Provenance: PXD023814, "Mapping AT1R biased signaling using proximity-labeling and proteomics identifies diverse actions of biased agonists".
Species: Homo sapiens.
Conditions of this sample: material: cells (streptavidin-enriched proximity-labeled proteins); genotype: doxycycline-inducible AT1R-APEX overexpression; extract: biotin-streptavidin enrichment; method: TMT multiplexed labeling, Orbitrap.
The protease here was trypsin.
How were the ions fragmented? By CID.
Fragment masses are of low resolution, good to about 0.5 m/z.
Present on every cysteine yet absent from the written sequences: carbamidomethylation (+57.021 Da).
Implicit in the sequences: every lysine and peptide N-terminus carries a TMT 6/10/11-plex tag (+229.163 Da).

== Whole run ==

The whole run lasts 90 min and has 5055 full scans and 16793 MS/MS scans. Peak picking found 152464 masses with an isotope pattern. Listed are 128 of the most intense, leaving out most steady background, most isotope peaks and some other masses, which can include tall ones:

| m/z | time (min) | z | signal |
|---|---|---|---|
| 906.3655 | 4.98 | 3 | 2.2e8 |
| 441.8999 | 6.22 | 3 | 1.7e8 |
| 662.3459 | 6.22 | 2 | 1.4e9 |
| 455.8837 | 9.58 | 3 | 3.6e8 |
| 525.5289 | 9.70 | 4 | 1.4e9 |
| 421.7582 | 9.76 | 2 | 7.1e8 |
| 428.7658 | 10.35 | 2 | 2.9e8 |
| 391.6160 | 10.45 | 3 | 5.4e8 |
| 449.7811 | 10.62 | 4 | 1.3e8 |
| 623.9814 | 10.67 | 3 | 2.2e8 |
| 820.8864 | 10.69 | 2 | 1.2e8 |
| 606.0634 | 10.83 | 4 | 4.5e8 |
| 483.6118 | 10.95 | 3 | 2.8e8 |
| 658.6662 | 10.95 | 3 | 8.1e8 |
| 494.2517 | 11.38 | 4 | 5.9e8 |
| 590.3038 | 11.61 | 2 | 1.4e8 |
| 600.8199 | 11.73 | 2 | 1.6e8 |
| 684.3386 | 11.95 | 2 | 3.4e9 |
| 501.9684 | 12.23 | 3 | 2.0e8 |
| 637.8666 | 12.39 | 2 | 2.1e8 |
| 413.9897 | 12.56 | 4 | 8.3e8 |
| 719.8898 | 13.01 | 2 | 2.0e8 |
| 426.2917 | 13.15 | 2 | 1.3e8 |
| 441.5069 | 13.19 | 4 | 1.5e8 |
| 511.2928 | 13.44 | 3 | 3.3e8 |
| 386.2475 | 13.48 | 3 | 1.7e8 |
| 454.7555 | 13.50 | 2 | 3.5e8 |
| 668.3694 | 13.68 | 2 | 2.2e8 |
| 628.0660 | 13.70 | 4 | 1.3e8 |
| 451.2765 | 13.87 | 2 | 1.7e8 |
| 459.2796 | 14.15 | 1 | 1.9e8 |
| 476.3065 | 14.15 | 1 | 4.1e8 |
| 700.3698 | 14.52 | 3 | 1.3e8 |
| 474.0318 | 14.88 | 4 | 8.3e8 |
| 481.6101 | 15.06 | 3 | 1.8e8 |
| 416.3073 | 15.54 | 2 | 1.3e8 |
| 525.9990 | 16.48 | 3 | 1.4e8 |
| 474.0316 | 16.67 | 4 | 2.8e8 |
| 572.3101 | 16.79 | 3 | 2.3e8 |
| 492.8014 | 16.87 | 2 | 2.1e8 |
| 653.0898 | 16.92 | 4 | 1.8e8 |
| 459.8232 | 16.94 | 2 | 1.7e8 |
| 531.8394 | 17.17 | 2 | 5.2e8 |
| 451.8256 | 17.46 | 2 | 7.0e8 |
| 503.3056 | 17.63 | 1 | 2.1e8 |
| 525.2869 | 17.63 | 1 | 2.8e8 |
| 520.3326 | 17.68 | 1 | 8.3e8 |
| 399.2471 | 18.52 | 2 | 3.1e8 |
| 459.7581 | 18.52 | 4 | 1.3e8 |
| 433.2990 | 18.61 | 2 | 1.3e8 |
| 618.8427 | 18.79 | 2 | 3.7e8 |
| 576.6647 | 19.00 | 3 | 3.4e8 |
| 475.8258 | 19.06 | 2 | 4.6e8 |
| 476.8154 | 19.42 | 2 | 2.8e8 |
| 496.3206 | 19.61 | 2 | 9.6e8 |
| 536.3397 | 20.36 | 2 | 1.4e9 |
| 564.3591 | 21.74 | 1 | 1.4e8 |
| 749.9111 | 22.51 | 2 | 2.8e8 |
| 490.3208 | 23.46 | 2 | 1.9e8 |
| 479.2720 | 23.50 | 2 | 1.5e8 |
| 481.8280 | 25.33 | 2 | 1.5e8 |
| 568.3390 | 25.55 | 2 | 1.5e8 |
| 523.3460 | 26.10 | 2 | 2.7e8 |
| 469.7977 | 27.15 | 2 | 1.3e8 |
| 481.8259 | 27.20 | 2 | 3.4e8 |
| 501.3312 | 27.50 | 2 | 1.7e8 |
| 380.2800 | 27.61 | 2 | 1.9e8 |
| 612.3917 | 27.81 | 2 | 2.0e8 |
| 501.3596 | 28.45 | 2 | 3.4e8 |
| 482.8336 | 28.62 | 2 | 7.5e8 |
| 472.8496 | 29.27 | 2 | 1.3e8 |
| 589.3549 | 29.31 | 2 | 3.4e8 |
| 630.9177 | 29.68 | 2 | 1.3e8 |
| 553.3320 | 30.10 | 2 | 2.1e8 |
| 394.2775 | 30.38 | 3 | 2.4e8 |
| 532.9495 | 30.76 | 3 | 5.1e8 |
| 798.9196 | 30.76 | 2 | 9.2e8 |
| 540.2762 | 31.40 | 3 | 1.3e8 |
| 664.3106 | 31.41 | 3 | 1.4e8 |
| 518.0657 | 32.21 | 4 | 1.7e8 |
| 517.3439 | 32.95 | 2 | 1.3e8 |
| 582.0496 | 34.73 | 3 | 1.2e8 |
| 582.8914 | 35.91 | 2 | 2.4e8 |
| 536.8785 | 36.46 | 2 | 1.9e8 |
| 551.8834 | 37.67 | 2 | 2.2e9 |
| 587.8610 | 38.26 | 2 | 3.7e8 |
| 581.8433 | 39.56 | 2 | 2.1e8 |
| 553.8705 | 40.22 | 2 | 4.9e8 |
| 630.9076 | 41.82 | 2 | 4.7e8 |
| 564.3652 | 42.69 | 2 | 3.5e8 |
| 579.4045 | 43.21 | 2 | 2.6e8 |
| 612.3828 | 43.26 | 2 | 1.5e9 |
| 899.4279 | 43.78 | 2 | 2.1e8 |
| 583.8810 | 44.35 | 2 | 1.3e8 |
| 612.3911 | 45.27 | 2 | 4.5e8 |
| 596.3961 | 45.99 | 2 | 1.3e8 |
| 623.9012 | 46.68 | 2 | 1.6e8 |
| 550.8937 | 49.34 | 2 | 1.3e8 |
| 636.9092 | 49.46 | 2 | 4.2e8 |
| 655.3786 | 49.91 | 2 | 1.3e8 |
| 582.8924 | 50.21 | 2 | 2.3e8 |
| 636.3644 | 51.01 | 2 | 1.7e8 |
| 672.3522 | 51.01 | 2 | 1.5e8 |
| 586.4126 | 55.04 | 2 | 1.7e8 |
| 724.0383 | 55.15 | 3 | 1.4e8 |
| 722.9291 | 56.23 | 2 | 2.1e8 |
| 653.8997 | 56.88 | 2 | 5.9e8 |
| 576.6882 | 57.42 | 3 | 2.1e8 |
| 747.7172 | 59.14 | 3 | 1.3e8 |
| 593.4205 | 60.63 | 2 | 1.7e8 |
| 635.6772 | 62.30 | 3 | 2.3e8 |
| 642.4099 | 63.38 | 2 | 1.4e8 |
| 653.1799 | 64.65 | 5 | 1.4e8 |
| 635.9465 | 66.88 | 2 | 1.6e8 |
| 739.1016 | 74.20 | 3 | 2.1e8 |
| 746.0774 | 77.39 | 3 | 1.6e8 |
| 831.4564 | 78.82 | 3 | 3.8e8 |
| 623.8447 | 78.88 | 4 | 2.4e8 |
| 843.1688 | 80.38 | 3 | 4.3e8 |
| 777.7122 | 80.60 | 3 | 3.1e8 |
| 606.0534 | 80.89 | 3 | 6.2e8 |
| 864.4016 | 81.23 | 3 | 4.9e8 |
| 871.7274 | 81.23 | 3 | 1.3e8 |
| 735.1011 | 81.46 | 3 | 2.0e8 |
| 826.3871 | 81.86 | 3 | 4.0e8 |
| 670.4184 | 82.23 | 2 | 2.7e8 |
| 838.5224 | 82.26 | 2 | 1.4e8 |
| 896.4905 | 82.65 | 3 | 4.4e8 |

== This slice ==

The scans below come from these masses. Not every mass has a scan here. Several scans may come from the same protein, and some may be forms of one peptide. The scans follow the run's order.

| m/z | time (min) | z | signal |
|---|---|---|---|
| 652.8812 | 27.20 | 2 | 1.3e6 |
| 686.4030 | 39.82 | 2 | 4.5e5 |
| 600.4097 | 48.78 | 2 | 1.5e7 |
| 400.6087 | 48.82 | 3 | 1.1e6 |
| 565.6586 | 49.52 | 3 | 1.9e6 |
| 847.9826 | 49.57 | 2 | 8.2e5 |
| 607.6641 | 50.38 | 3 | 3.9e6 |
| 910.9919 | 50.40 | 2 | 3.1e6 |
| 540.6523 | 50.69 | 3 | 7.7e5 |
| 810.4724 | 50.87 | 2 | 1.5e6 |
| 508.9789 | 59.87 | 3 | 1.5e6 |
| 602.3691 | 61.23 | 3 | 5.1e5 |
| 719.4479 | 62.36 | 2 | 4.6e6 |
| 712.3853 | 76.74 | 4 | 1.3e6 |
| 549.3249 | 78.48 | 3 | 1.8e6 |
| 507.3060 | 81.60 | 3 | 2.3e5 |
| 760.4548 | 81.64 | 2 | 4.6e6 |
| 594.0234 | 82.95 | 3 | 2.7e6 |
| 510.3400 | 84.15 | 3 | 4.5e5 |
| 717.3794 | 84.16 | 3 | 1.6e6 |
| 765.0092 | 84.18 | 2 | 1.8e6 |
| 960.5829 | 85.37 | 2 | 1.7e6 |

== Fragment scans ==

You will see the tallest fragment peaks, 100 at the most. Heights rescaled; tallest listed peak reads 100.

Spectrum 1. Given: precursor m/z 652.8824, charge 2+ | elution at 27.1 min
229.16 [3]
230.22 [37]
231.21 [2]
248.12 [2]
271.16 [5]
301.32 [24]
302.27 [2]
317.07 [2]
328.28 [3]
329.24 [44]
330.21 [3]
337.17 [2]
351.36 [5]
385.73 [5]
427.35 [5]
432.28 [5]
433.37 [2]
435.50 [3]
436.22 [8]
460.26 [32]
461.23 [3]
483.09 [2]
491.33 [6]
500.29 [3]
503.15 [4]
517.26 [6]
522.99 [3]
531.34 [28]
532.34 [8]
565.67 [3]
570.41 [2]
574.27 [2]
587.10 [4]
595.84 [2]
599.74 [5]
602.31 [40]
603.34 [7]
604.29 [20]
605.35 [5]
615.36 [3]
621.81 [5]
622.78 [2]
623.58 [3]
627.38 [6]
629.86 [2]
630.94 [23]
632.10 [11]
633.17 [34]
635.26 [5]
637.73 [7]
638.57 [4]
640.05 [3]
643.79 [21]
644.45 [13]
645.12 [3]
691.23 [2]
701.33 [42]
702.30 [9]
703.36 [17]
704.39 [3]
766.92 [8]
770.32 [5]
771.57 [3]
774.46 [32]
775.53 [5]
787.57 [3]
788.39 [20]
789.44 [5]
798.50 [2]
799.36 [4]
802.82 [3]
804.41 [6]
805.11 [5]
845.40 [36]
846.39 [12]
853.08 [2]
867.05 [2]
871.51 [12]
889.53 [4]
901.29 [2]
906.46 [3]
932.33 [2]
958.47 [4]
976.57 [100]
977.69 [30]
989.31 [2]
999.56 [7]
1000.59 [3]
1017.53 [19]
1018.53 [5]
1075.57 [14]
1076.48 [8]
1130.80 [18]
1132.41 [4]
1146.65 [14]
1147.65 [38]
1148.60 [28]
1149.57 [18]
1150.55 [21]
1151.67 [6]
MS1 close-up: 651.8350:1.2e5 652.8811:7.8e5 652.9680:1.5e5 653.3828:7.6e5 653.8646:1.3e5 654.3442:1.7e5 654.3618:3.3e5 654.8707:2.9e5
Peak annotations:
* 517.26 = y4
* 604.29 = y5 +S
* 703.36 = y6 +V
* 774.46 = y7 +A
* 845.40 = y8 +A
* 976.57 = y9 +M
* 329.24 = b1 +V
* 460.26 = b2 +M
* 531.34 = b3 +A
* 602.31 = b4 +A
* 701.33 = b5 +V
* 788.39 = b6 +S
* 889.53 = b7 +T
* 1017.53 = b8 +Q
* 271.16 = y2-NH3
* 500.29 = y4-NH3
* 958.47 = y9-H2O
* 871.51 = b7-H2O
* 999.56 = b8-H2O
* 301.32 = a1
* 432.28 = a2
* 574.27 = a4
* 643.79 = p-H2O²⁺
* 461.23 = b2 isotope
* 532.34 = b3 isotope
* 603.34 = b4 isotope
* 605.35 = y5 isotope
* 702.30 = b5 isotope
* 704.39 = y6 isotope
* 775.53 = y7 isotope
* 789.44 = b6 isotope
* 846.39 = y8 isotope
* 977.69 = y9 isotope
* 1018.53 = b8 isotope
ID: VMAAVSTQLR [99%]

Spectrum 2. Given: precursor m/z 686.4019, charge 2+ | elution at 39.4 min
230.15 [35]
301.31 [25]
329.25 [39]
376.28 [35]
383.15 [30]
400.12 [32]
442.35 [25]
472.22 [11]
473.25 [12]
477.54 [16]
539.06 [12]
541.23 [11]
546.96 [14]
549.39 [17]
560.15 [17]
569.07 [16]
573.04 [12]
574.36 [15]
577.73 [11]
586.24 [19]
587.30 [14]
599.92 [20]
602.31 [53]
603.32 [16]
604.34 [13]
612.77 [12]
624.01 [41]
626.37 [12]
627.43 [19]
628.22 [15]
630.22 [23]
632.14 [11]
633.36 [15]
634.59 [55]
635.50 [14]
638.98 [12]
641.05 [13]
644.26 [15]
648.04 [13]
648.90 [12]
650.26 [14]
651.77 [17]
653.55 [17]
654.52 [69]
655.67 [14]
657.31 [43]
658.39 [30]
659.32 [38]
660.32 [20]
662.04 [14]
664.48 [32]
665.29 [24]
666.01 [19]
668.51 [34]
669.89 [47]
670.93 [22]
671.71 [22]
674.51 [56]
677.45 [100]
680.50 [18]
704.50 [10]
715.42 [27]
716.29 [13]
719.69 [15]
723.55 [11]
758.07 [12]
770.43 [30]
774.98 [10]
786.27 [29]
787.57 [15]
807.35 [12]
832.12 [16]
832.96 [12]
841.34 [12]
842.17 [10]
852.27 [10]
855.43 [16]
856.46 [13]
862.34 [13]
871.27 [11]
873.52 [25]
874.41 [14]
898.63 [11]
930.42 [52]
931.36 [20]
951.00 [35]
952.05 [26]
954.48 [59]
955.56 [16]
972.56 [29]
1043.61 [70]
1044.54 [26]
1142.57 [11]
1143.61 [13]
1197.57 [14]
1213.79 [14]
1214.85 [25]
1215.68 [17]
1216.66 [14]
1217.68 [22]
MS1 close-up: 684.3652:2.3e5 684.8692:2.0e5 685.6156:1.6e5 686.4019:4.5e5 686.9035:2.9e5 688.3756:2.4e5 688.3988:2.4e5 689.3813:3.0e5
Peak annotations:
* 400.12 = y4
* 586.24 = y6 +SV
* 657.31 = y7 +A
* 770.43 = y8 +I
* 930.42 = y9 +C
* 1043.61 = y10 +L
* 329.25 = b1 +V
* 442.35 = b2 +L
* 602.31 = b3 +C
* 715.42 = b4 +I
* 873.52 = b6 +AS
* 972.56 = b7 +V
* 1197.57 = b10 +PGA
* 383.15 = y4-NH3
* 855.43 = b6-H2O
* 954.48 = b7-H2O
* 301.31 = a1
* 574.36 = a3
* 677.45 = p-H2O²⁺
* 603.32 = b3 isotope
* 716.29 = b4 isotope
* 874.41 = b6 isotope
* 931.36 = y9 isotope
* 955.56 = b7-H2O isotope
* 1044.54 = y10 isotope
ID: VLCIASVPGAR [99%]

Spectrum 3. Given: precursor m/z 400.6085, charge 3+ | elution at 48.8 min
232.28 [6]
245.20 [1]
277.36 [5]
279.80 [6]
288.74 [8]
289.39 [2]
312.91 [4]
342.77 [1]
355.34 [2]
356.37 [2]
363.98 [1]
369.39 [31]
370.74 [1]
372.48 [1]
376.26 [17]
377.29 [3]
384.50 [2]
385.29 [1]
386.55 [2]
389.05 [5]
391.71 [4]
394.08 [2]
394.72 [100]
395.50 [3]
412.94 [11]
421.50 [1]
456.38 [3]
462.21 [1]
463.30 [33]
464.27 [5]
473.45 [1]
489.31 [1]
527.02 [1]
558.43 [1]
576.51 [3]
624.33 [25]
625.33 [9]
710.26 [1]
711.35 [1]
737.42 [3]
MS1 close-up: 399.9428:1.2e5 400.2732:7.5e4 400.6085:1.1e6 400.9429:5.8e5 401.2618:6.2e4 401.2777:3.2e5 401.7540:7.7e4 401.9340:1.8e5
Peak annotations:
* 376.26 = y1 +K
* 463.30 = y2 +S
* 232.28 = y2²⁺
* 576.51 = y3 +L
* 288.74 = y3²⁺
* 456.38 = b2 +IL
* 624.33 = b4 +PA
* 312.91 = b4²⁺
* 737.42 = b5 +L
* 369.39 = b5²⁺
* 412.94 = b6²⁺ +S
* 394.72 = p-H2O³⁺
* 377.29 = y1 isotope
* 464.27 = y2 isotope
* 625.33 = b4 isotope
ID: ILPALSK [95%]

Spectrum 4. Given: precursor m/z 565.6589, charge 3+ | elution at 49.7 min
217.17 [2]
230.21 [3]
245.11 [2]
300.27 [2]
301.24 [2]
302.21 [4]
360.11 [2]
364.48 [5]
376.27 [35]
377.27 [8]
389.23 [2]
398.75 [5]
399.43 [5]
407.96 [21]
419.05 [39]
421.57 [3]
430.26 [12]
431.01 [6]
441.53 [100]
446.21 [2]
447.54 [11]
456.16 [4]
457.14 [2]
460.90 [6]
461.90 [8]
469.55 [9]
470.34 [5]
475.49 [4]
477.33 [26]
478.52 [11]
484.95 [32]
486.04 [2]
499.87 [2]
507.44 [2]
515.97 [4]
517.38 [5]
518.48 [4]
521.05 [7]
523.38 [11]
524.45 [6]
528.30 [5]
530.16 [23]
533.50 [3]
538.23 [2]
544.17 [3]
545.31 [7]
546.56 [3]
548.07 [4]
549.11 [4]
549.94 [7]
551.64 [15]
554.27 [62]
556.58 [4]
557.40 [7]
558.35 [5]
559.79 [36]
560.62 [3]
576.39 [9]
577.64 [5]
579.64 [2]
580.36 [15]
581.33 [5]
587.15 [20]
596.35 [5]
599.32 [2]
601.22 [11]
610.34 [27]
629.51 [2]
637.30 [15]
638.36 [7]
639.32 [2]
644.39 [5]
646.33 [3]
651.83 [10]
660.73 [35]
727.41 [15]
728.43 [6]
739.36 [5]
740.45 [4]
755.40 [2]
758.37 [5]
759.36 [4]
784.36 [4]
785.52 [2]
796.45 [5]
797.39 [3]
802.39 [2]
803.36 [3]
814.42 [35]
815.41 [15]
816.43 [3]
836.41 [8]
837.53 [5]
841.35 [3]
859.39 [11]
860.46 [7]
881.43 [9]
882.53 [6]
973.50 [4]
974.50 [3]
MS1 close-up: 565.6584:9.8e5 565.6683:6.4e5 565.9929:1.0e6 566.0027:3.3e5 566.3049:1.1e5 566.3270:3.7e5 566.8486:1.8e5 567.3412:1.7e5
Peak annotations:
* 376.27 = y1 +K
* 523.38 = y2 +F
* 580.36 = y3 +G
* 637.30 = y4 +G
* 784.36 = y5 +F
* 881.43 = y6 +P
* 441.53 = y6²⁺
* 484.95 = y7²⁺ +S
* 301.24 = b1 +A
* 528.30 = b3 +LN
* 599.32 = b4 +A
* 727.41 = b5 +Q
* 814.42 = b6 +S
* 407.96 = b6²⁺
* 530.16 = b8²⁺ +PF
* 587.15 = b10²⁺ +GG
* 660.73 = b11²⁺ +F
* 447.54 = b7-H2O²⁺
* 651.83 = b11-H2O²⁺ or b11-NH3²⁺
* 559.79 = p-H2O³⁺
* 377.27 = y1 isotope
* 638.36 = y4 isotope
* 728.43 = b5 isotope
* 785.52 = y5 isotope
* 815.41 = b6 isotope
ID: ALNAQSPFGGFK [99%]

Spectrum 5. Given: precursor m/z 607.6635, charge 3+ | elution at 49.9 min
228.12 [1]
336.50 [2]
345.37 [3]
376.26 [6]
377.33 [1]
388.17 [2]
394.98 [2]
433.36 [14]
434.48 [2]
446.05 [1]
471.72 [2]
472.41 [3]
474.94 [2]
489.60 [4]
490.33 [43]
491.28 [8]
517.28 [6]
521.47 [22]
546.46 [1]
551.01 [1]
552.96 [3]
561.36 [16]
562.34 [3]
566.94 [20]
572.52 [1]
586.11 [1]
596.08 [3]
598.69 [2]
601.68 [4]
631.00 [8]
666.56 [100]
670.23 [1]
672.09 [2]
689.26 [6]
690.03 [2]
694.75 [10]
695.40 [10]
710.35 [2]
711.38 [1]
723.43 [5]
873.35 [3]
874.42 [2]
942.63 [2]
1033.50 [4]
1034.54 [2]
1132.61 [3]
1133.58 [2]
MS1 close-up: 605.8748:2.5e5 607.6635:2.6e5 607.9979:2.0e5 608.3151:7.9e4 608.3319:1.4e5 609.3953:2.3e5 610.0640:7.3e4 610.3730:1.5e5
Peak annotations:
* 376.26 = y1 +K
* 433.36 = y2 +G
* 490.33 = y3 +G
* 561.36 = y4 +A
* 345.37 = y5²⁺ +Q
* 474.94 = y7²⁺ +CV
* 710.35 = b4
* 873.35 = b5 +Y
* 1033.50 = b6 +C
* 517.28 = b6²⁺
* 1132.61 = b7 +V
* 566.94 = b7²⁺
* 631.00 = b8²⁺ +Q
* 666.56 = b9²⁺ +A
* 694.75 = b10²⁺ +G
* 601.68 = p-H2O³⁺
* 434.48 = y2 isotope
* 491.28 = y3 isotope
* 562.34 = y4 isotope
* 711.38 = b4 isotope
* 874.42 = b5 isotope
* 1034.54 = b6 isotope
* 1133.58 = b7 isotope
ID: FYGLYCVQAGGK [99%]

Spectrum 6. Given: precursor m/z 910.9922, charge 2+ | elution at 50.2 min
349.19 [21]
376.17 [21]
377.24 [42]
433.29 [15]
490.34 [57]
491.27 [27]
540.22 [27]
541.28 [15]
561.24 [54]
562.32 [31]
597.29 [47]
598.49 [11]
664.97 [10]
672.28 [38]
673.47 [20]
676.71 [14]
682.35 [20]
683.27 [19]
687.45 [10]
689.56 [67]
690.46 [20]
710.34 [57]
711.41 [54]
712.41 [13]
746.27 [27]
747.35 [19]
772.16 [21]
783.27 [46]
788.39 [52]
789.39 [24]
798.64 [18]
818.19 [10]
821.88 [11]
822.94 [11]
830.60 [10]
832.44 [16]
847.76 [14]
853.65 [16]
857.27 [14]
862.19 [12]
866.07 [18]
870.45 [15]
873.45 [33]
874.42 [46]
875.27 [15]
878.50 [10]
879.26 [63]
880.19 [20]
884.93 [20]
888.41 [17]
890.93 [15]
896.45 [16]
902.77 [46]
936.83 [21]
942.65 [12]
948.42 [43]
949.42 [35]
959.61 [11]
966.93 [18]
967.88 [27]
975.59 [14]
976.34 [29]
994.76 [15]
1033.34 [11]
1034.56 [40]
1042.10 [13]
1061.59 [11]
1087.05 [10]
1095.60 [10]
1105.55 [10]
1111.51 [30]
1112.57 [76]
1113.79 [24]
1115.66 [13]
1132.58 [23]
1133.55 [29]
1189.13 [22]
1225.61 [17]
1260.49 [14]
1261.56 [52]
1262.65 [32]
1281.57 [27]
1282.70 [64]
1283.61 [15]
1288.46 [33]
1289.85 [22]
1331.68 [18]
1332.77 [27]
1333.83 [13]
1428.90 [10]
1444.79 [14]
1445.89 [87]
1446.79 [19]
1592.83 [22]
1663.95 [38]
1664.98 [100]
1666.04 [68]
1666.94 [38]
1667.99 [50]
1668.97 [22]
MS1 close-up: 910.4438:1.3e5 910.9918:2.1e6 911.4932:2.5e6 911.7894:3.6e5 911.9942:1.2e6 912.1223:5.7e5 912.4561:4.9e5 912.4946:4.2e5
The same neutral mass as scan 5, at another charge and at about the same time. Shared peaks include that scan's b4, b5, b6, b7, y1, y2, y3 and y4.
Peak annotations:
* 376.17 = y1 +K
* 433.29 = y2 +G
* 490.34 = y3 +G
* 561.24 = y4 +A
* 689.56 = y5 +Q
* 788.39 = y6 +V
* 948.42 = y7 +C
* 1111.51 = y8 +Y
* 1281.57 = y10 +GL
* 1444.79 = y11 +Y
* 377.24 = b1 +F
* 540.22 = b2 +Y
* 597.29 = b3 +G
* 710.34 = b4 +L
* 873.45 = b5 +Y
* 1033.34 = b6 +C
* 1132.58 = b7 +V
* 1260.49 = b8 +Q
* 1331.68 = b9 +A
* 1445.89 = b11 +GG
* 349.19 = a1
* 682.35 = a4
* 902.77 = p-NH3²⁺
* 690.46 = y5 isotope
* 789.39 = y6 isotope
* 1446.79 = b11 isotope
ID: FYGLYCVQAGGK [99%]

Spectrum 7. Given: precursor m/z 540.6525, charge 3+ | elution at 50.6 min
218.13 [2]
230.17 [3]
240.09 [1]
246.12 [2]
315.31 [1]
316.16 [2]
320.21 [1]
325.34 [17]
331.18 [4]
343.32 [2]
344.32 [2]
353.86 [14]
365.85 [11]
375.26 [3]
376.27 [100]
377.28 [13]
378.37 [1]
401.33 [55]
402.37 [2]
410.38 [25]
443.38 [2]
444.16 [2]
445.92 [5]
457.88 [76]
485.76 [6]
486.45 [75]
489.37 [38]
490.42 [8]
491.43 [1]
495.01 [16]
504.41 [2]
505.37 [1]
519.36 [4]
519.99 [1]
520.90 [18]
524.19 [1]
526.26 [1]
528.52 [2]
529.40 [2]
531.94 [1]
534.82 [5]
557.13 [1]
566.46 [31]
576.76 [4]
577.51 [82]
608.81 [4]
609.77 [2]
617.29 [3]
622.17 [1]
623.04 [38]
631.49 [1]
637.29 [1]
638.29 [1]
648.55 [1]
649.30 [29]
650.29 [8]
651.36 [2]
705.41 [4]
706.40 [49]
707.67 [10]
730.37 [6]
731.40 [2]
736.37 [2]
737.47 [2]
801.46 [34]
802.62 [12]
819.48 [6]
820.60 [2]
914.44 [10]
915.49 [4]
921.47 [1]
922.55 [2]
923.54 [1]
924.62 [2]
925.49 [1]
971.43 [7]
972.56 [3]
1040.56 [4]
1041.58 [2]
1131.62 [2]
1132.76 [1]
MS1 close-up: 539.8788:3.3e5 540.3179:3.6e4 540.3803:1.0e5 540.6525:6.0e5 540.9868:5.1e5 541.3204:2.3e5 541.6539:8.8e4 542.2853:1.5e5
Peak annotations:
* 376.27 = y1 +K
* 489.37 = y2 +I
* 649.30 = y3 +C
* 325.34 = y3²⁺
* 706.40 = y4 +G
* 353.86 = y4²⁺
* 819.48 = y5 +L
* 410.38 = y5²⁺
* 445.92 = y6²⁺ +A
* 617.29 = b4
* 730.37 = b5 +L
* 365.85 = b5²⁺
* 801.46 = b6 +A
* 401.33 = b6²⁺
* 914.44 = b7 +L
* 457.88 = b7²⁺
* 971.43 = b8 +G
* 486.45 = b8²⁺
* 1131.62 = b9 +C
* 566.46 = b9²⁺
* 623.04 = b10²⁺ +I
* 377.28 = y1 isotope
* 490.42 = y2 isotope
* 650.29 = y3 isotope
* 731.40 = b5 isotope
* 802.62 = b6 isotope
* 820.60 = y5 isotope
* 915.49 = b7 isotope
* 972.56 = b8 isotope
* 1132.76 = b9 isotope
ID: VAGCLALGCIK [99%]

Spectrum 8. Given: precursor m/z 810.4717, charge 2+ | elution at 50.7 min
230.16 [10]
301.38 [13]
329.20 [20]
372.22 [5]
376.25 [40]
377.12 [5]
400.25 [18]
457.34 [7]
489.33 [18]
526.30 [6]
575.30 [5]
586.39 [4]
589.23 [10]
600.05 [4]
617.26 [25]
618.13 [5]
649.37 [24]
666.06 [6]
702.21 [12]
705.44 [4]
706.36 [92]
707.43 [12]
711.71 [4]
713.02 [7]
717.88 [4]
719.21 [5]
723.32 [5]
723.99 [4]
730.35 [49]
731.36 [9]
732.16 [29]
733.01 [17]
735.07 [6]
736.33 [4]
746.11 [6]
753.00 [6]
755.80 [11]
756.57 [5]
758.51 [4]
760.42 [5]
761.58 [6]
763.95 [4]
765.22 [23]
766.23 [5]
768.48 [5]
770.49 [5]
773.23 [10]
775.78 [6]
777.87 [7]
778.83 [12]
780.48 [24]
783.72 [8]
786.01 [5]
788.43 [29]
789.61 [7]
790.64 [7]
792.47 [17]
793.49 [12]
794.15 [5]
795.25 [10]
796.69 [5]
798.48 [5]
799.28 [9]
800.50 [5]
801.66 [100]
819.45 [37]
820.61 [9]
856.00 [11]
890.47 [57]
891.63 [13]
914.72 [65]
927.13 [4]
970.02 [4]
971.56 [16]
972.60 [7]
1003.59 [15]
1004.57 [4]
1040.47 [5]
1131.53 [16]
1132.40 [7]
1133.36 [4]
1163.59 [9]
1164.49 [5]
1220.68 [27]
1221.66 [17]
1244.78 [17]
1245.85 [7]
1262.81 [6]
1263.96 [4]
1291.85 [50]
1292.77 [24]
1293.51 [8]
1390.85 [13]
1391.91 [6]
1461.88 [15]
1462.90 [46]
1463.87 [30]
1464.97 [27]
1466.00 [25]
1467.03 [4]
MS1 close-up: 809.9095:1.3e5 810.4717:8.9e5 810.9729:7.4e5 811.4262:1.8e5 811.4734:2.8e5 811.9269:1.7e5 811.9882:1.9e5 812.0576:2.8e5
Same neutral mass as scan 7, at another charge and at about the same time. The peaks in common include scan 7's b5, b8, b9, y1, y2, y3, y4 and y5.
Peak annotations:
* 376.25 = y1 +K
* 489.33 = y2 +I
* 649.37 = y3 +C
* 706.36 = y4 +G
* 819.45 = y5 +L
* 890.47 = y6 +A
* 1003.59 = y7 +L
* 1163.59 = y8 +C
* 1220.68 = y9 +G
* 1291.85 = y10 +A
* 329.20 = b1 +V
* 400.25 = b2 +A
* 457.34 = b3 +G
* 617.26 = b4 +C
* 730.35 = b5 +L
* 971.56 = b8 +ALG
* 1131.53 = b9 +C
* 1244.78 = b10 +I
* 372.22 = a2
* 589.23 = a4
* 801.66 = p-H2O²⁺
* 377.12 = y1 isotope
* 618.13 = b4 isotope
* 707.43 = y4 isotope
* 731.36 = b5 isotope
* 820.61 = y5 isotope
* 891.63 = y6 isotope
* 972.60 = b8 isotope
* 1004.57 = y7 isotope
* 1132.40 = b9 isotope
* 1164.49 = y8 isotope
* 1221.66 = y9 isotope
* 1245.85 = b10 isotope
* 1292.77 = y10 isotope
ID: VAGCLALGCIK [99%]

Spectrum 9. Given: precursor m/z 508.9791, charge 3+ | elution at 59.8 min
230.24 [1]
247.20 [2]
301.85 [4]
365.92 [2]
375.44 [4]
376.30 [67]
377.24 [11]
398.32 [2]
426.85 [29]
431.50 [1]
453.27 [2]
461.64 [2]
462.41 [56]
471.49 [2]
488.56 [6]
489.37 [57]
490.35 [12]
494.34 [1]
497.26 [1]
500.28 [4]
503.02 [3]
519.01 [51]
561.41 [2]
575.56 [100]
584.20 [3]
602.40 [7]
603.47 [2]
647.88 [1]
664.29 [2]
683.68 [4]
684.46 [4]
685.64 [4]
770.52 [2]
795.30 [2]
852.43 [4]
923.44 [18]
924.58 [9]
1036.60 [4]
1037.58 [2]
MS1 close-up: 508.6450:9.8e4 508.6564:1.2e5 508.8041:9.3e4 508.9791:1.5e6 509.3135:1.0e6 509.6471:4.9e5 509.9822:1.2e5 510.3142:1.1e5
Peak annotations:
* 376.30 = y1 +K
* 489.37 = y2 +I
* 602.40 = y3 +L
* 301.85 = y3²⁺
* 852.43 = b6
* 426.85 = b6²⁺
* 923.44 = b7 +A
* 462.41 = b7²⁺
* 1036.60 = b8 +L
* 519.01 = b8²⁺
* 575.56 = b9²⁺ +I
* 453.27 = b7-H2O²⁺
* 503.02 = p-H2O³⁺
* 377.24 = y1 isotope
* 490.35 = y2 isotope
* 603.47 = y3 isotope
* 924.58 = b7 isotope
* 1037.58 = b8 isotope
ID: SALYMGALIK [99%]

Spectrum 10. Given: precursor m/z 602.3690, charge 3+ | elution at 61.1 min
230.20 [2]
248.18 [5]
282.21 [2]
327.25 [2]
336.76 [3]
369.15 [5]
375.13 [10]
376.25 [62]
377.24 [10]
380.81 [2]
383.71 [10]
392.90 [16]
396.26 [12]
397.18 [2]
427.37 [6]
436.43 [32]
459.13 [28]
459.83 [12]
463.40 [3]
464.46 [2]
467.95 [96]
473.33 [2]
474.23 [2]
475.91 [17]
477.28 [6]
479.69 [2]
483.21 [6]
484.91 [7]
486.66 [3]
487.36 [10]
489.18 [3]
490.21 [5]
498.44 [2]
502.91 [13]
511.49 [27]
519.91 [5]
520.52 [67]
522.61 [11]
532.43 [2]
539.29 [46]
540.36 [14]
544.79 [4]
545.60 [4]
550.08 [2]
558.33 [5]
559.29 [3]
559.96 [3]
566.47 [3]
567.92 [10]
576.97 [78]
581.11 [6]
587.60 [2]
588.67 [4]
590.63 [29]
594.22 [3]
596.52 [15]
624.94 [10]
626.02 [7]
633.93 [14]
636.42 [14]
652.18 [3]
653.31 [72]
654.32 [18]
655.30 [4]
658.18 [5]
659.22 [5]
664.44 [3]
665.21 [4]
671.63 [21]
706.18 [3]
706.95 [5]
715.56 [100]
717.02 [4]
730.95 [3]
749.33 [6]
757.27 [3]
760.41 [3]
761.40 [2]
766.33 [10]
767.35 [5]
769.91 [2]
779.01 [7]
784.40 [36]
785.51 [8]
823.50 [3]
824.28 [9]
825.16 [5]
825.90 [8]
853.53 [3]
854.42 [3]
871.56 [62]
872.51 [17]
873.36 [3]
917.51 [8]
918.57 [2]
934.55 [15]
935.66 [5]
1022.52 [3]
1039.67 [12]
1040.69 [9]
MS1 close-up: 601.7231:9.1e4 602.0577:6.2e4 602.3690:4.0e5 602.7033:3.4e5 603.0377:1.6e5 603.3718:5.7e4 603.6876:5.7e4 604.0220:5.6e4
Peak annotations:
* 376.25 = y1 +K
* 539.29 = y2 +Y
* 653.31 = y3 +N
* 766.33 = y4 +L
* 383.71 = y4²⁺
* 934.55 = y6 +PA
* 467.95 = y6²⁺
* 558.33 = b3 +QSL
* 784.40 = b5 +LL
* 392.90 = b5²⁺
* 871.56 = b6 +S
* 436.43 = b6²⁺
* 1039.67 = b8 +PA
* 520.52 = b8²⁺
* 576.97 = b9²⁺ +L
* 633.93 = b10²⁺ +N
* 715.56 = b11²⁺ +Y
* 636.42 = y3-NH3
* 917.51 = y6-NH3
* 853.53 = b6-H2O
* 475.91 = b7-H2O²⁺
* 511.49 = y7²⁺ or b8-H2O²⁺
* 567.92 = y8²⁺ or b9-H2O²⁺
* 596.52 = p-H2O³⁺
* 377.24 = y1 isotope
* 654.32 = y3 isotope
* 767.35 = y4 isotope
* 785.51 = b5 isotope
* 872.51 = b6 isotope
* 918.57 = y6-NH3 isotope
* 935.66 = y6 isotope
* 1040.69 = b8 isotope
ID: QSLLLSPALNYK [99%]

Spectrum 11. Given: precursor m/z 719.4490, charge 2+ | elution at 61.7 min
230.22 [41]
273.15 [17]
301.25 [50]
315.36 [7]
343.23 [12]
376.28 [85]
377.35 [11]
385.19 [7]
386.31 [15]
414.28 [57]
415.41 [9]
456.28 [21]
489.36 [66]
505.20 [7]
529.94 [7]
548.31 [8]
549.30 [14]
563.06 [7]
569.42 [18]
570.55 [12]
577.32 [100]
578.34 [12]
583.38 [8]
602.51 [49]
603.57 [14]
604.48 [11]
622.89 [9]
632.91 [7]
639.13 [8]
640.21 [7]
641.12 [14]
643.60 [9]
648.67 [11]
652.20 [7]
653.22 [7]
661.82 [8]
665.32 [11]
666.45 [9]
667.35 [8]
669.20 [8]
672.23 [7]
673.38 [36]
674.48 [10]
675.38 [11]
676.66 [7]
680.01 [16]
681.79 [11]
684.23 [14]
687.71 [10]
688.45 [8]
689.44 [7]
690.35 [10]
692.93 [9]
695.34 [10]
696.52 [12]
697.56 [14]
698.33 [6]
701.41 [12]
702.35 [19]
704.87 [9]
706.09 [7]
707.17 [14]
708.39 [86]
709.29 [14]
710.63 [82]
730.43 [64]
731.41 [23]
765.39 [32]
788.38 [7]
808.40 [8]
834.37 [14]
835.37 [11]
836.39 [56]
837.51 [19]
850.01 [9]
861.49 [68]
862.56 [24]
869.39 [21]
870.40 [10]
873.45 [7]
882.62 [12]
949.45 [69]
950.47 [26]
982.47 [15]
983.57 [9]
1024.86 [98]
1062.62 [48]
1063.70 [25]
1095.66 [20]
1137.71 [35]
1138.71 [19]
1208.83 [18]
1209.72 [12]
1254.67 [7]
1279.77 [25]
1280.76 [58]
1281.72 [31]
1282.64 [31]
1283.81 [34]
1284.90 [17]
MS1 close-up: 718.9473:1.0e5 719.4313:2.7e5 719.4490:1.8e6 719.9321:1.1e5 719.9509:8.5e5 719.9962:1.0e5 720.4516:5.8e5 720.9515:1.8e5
Relative to scan 9, this peptide measures about 87.03 Da lighter. The peaks in common include scan 9's y1, y2 and y3. Shifted by that mass: that scan's b6 to 765.39 (b5 here), b7 to 836.39 (b6 here), b8 to 949.45 (b7 here).
Peak annotations:
* 376.28 = y1 +K
* 489.36 = y2 +I
* 602.51 = y3 +L
* 673.38 = y4 +A
* 730.43 = y5 +G
* 861.49 = y6 +M
* 1137.71 = y8 +LY
* 569.42 = y8²⁺
* 301.25 = b1 +A
* 414.28 = b2 +L
* 577.32 = b3 +Y
* 708.39 = b4 +M
* 765.39 = b5 +G
* 836.39 = b6 +A
* 949.45 = b7 +L
* 1062.62 = b8 +I
* 690.35 = b4-H2O
* 273.15 = a1
* 386.31 = a2
* 549.30 = a3
* 710.63 = p-H2O²⁺
* 377.35 = y1 isotope
* 415.41 = b2 isotope
* 578.34 = b3 isotope
* 603.57 = y3 isotope
* 674.48 = y4 isotope
* 709.29 = b4 isotope
* 731.41 = y5 isotope
* 837.51 = b6 isotope
* 862.56 = y6 isotope
* 950.47 = b7 isotope
* 1063.70 = b8 isotope
* 1138.71 = y8 isotope
ID: ALYMGALIK [99%]

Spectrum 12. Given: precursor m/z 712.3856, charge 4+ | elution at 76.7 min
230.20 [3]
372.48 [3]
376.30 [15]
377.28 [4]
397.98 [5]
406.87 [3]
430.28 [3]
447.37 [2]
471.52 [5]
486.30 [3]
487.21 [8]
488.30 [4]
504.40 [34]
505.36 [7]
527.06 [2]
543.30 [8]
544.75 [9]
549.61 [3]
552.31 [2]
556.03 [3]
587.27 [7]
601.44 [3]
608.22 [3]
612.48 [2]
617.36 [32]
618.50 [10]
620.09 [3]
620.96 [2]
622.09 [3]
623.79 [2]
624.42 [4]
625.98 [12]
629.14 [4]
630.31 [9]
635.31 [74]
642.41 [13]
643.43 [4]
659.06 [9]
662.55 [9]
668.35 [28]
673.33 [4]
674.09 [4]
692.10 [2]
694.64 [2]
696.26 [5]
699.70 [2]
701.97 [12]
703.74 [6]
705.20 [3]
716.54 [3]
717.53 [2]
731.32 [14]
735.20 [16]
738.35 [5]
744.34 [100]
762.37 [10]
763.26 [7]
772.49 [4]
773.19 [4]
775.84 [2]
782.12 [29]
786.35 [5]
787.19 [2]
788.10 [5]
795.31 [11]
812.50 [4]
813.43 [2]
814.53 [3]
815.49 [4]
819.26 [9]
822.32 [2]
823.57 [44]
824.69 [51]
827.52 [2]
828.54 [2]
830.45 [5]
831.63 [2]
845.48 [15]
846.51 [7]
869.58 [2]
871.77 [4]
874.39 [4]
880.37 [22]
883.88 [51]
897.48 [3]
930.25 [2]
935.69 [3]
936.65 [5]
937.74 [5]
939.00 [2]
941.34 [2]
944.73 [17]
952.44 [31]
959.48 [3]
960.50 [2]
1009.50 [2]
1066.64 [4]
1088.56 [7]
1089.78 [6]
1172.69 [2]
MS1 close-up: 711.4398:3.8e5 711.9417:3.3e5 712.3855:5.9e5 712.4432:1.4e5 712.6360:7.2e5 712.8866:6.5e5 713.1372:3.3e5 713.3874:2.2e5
Peak annotations:
* 376.30 = y1 +K
* 504.40 = y2 +Q
* 617.36 = y3 +L
* 716.54 = y4 +V
* 845.48 = y5 +E
* 662.55 = y9²⁺
* 731.32 = y10²⁺ +D[Cation:Na]
* 795.31 = y11²⁺ +Q
* 823.57 = y12²⁺ +G
* 880.37 = y13²⁺ +L
* 430.28 = b2 +EA
* 543.30 = b3 +I
* 642.41 = b4 +V
* 830.45 = b6 +TS
* 959.48 = b7 +E
* 1088.56 = b8 +E
* 762.37 = b12²⁺
* 819.26 = b13²⁺ +L
* 883.88 = b14²⁺ +E
* 952.44 = b15²⁺ +H
* 487.21 = y2-NH3
* 827.52 = y5-H2O
* 812.50 = b6-H2O
* 630.31 = y14³⁺ or b10²⁺
* 944.73 = y6 or y14²⁺
* 377.28 = y1 isotope
* 505.36 = y2 isotope
* 618.50 = y3 isotope
* 643.43 = b4 isotope
* 813.43 = b6-H2O isotope
* 831.63 = b6 isotope
* 846.51 = y5 isotope
* 960.50 = b7 isotope
ID: EAIVTSEELGQDLEHVEVLQK with a sodium ion in place of a proton (+21.982 Da) (unlocalised) [90%]

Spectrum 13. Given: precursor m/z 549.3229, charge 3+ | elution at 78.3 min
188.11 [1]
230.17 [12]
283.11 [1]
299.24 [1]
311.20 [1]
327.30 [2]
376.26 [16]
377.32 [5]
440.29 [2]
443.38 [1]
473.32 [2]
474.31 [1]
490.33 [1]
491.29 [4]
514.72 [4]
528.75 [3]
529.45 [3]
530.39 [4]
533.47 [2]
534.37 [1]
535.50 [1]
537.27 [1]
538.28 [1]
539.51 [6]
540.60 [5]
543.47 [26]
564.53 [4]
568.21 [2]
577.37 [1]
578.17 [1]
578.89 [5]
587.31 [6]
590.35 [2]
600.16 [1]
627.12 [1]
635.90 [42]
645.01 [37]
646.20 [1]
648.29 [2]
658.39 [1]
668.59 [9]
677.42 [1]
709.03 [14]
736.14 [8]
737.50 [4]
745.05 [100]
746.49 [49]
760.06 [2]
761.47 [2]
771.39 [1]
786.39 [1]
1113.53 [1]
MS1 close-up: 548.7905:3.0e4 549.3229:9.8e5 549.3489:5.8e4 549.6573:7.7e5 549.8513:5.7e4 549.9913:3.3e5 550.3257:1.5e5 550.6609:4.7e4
Peak annotations: none made
ID: not identified

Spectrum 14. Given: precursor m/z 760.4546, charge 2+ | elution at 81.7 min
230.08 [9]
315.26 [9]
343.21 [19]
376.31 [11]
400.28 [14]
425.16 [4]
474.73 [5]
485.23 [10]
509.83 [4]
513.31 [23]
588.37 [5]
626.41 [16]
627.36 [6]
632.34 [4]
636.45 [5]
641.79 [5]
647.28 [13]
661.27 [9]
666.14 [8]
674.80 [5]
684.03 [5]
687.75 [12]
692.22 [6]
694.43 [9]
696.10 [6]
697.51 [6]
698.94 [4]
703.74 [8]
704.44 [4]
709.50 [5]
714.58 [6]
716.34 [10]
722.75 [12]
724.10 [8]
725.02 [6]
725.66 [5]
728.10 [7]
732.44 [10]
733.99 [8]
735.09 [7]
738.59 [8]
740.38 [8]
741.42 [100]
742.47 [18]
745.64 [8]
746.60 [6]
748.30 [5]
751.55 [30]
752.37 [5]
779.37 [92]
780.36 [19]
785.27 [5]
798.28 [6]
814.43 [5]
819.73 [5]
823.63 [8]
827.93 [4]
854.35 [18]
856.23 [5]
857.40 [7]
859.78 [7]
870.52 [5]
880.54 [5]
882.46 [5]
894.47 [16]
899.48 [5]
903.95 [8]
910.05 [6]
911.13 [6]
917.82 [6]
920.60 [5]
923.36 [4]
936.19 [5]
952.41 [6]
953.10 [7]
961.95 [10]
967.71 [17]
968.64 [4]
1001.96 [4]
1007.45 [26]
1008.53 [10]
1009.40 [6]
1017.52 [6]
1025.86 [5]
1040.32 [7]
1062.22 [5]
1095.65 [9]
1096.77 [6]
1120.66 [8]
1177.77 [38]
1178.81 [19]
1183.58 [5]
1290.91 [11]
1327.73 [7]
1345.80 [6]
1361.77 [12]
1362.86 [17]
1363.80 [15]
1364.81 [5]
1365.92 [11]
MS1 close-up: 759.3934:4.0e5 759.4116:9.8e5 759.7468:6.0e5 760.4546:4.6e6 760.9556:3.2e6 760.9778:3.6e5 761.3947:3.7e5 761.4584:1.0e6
Peak annotations:
* 425.16 = y3 +SYR
* 779.37 = y6 +ILQ
* 894.47 = y7 +D
* 1007.45 = y8 +I
* 1120.66 = y9 +I
* 1177.77 = y10 +G
* 343.21 = b1 +I
* 400.28 = b2 +G
* 513.31 = b3 +I
* 626.41 = b4 +I
* 741.42 = b5 +D
* 967.71 = b7 +IL
* 1095.65 = b8 +Q
* 1345.80 = b10 +SY
* 1327.73 = b10-H2O
* 315.26 = a1
* 485.23 = a3
* 751.55 = p-H2O²⁺
* 627.36 = b4 isotope
* 742.47 = b5 isotope
* 780.36 = y6 isotope
* 968.64 = b7 isotope
* 1008.53 = y8 isotope
* 1096.77 = b8 isotope
* 1178.81 = y10 isotope
ID: IGIIDILQSYR [99%]

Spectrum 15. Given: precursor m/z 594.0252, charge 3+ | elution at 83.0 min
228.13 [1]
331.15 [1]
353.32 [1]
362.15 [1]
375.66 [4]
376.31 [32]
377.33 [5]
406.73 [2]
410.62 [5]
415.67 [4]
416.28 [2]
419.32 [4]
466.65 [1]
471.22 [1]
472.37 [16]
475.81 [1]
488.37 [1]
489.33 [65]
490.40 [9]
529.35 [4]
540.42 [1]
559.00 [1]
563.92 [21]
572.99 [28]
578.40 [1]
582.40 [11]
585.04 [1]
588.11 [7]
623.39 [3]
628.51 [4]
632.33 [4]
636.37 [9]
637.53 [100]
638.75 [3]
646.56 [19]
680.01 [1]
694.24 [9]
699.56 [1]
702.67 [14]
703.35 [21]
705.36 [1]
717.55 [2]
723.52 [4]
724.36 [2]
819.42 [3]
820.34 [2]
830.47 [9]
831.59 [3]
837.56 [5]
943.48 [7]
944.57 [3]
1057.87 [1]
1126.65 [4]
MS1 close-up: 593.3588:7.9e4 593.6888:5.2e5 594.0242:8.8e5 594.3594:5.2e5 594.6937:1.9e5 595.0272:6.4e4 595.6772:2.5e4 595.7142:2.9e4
Peak annotations:
* 376.31 = y1 +K
* 489.33 = y2 +L
* 636.37 = y3 +F
* 723.52 = y4 +S
* 837.56 = y5 +N
* 419.32 = y5²⁺
* 830.47 = b6
* 415.67 = b6²⁺
* 943.48 = b7 +I
* 472.37 = b7²⁺
* 529.35 = b8²⁺ +N
* 572.99 = b9²⁺ +S
* 646.56 = b10²⁺ +F
* 703.35 = b11²⁺ +L
* 819.42 = y5-H2O
* 1126.65 = b9-H2O
* 563.92 = b9-H2O²⁺
* 637.53 = b10-H2O²⁺
* 694.24 = b11-H2O²⁺ or b11-NH3²⁺
* 588.11 = p-H2O³⁺
* 377.33 = y1 isotope
* 490.40 = y2 isotope
* 724.36 = y4 isotope
* 831.59 = b6 isotope
* 944.57 = b7 isotope
ID: TIADSLINSFLK [99%]

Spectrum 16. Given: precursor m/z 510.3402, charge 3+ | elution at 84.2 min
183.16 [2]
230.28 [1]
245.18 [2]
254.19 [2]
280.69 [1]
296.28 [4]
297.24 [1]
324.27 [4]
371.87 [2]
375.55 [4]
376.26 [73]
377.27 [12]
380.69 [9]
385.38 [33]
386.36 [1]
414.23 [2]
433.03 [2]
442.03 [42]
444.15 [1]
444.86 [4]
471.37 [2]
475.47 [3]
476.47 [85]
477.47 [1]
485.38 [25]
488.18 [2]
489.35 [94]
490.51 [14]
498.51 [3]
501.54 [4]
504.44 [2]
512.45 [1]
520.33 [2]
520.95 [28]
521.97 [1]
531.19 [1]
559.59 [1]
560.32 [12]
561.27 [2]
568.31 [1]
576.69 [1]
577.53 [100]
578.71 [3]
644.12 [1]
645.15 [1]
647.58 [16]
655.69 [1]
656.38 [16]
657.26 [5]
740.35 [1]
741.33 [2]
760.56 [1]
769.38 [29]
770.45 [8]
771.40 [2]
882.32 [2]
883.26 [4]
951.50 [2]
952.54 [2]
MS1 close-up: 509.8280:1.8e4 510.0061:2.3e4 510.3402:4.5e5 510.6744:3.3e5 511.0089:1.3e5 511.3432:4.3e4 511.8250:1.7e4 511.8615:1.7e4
Peak annotations:
* 376.26 = y1 +K
* 489.35 = y2 +L
* 560.32 = y3 +A
* 647.58 = y4 +S
* 324.27 = y4²⁺
* 380.69 = y5²⁺ +I
* 414.23 = b2 +AI
* 656.38 = b4 +EI
* 769.38 = b5 +I
* 385.38 = b5²⁺
* 442.03 = b6²⁺ +I
* 520.95 = b8²⁺ +SA
* 577.53 = b9²⁺ +L
* 471.37 = y2-H2O
* 951.50 = b7-H2O
* 476.47 = b7-H2O²⁺
* 504.44 = p-H2O³⁺
* 377.27 = y1 isotope
* 490.51 = y2 isotope
* 561.27 = y3 isotope
* 657.26 = b4 isotope
* 770.45 = b5 isotope
ID: AIEIIISALK [99%]

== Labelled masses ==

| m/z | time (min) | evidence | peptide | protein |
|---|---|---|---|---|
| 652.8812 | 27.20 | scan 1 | VMAAVSTQLR | RIPOR1 |
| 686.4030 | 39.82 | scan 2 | VLCIASVPGAR | SPAG9 |
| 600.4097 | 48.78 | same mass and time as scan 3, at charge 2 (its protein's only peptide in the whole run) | ILPALSK | SLC9A1 (rests on one peptide) |
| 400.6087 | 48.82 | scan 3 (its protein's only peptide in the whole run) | ILPALSK | SLC9A1 (rests on one peptide) |
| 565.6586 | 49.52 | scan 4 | ALNAQSPFGGFK | ALDH1A2 |
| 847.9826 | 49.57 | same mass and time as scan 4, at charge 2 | ALNAQSPFGGFK | ALDH1A2 |
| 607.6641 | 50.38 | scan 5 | FYGLYCVQAGGK | PIP5K1A |
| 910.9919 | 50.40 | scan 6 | FYGLYCVQAGGK | PIP5K1A |
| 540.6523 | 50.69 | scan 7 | VAGCLALGCIK | RIPOR1 |
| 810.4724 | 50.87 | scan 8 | VAGCLALGCIK | RIPOR1 |
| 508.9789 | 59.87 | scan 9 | SALYMGALIK | ALDH1A2 |
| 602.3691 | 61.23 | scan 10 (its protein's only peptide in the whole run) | QSLLLSPALNYK | PRICKLE1 (rests on one peptide) |
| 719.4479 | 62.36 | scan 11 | ALYMGALIK | ALDH1A2 |
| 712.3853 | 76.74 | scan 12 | EAIVTSEELGQDLEHVEVLQK and a sodium ion in place of a proton (+21.982 Da), position not fixed by the fragments | SPTAN1 |
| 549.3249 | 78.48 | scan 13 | unlabelled | - |
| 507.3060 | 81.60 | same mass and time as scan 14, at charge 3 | IGIIDILQSYR | PIP5K1A (or a close relative) |
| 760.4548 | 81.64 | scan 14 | IGIIDILQSYR | PIP5K1A (or a close relative) |
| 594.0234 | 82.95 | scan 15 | TIADSLINSFLK | KIF14 |
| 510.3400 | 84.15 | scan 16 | AIEIIISALK | KIF14 |
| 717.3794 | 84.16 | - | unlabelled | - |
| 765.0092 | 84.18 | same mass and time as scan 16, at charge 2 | AIEIIISALK | KIF14 |
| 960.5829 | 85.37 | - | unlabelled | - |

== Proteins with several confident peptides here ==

- Scans 1, 7 and 8: 2 peptides of Rho family-interacting cell polarization regulator 1 (RIPOR1, Q6ZS17). These scans cover residues 1113-1122 and 1151-1161 of its 1223 residues.
- Scans 4, 9 and 11: 3 peptides of Retinal dehydrogenase 2 (ALDH1A2, O94788). These scans cover residues 218-227 and 476-487 of its 518 residues.
- Scans 5, 6 and 14: 2 peptides of Phosphatidylinositol 4-phosphate 5-kinase type-1 alpha (PIP5K1A, Q99755). These scans cover residues 226-237 and 400-410 of its 562 residues. 1 of the peptides could also come from a close relative.
- Scans 15 and 16: 2 peptides of Kinesin-like protein KIF14 (KIF14, Q15058). These scans cover residues 1262-1273 and 1513-1522 of its 1648 residues.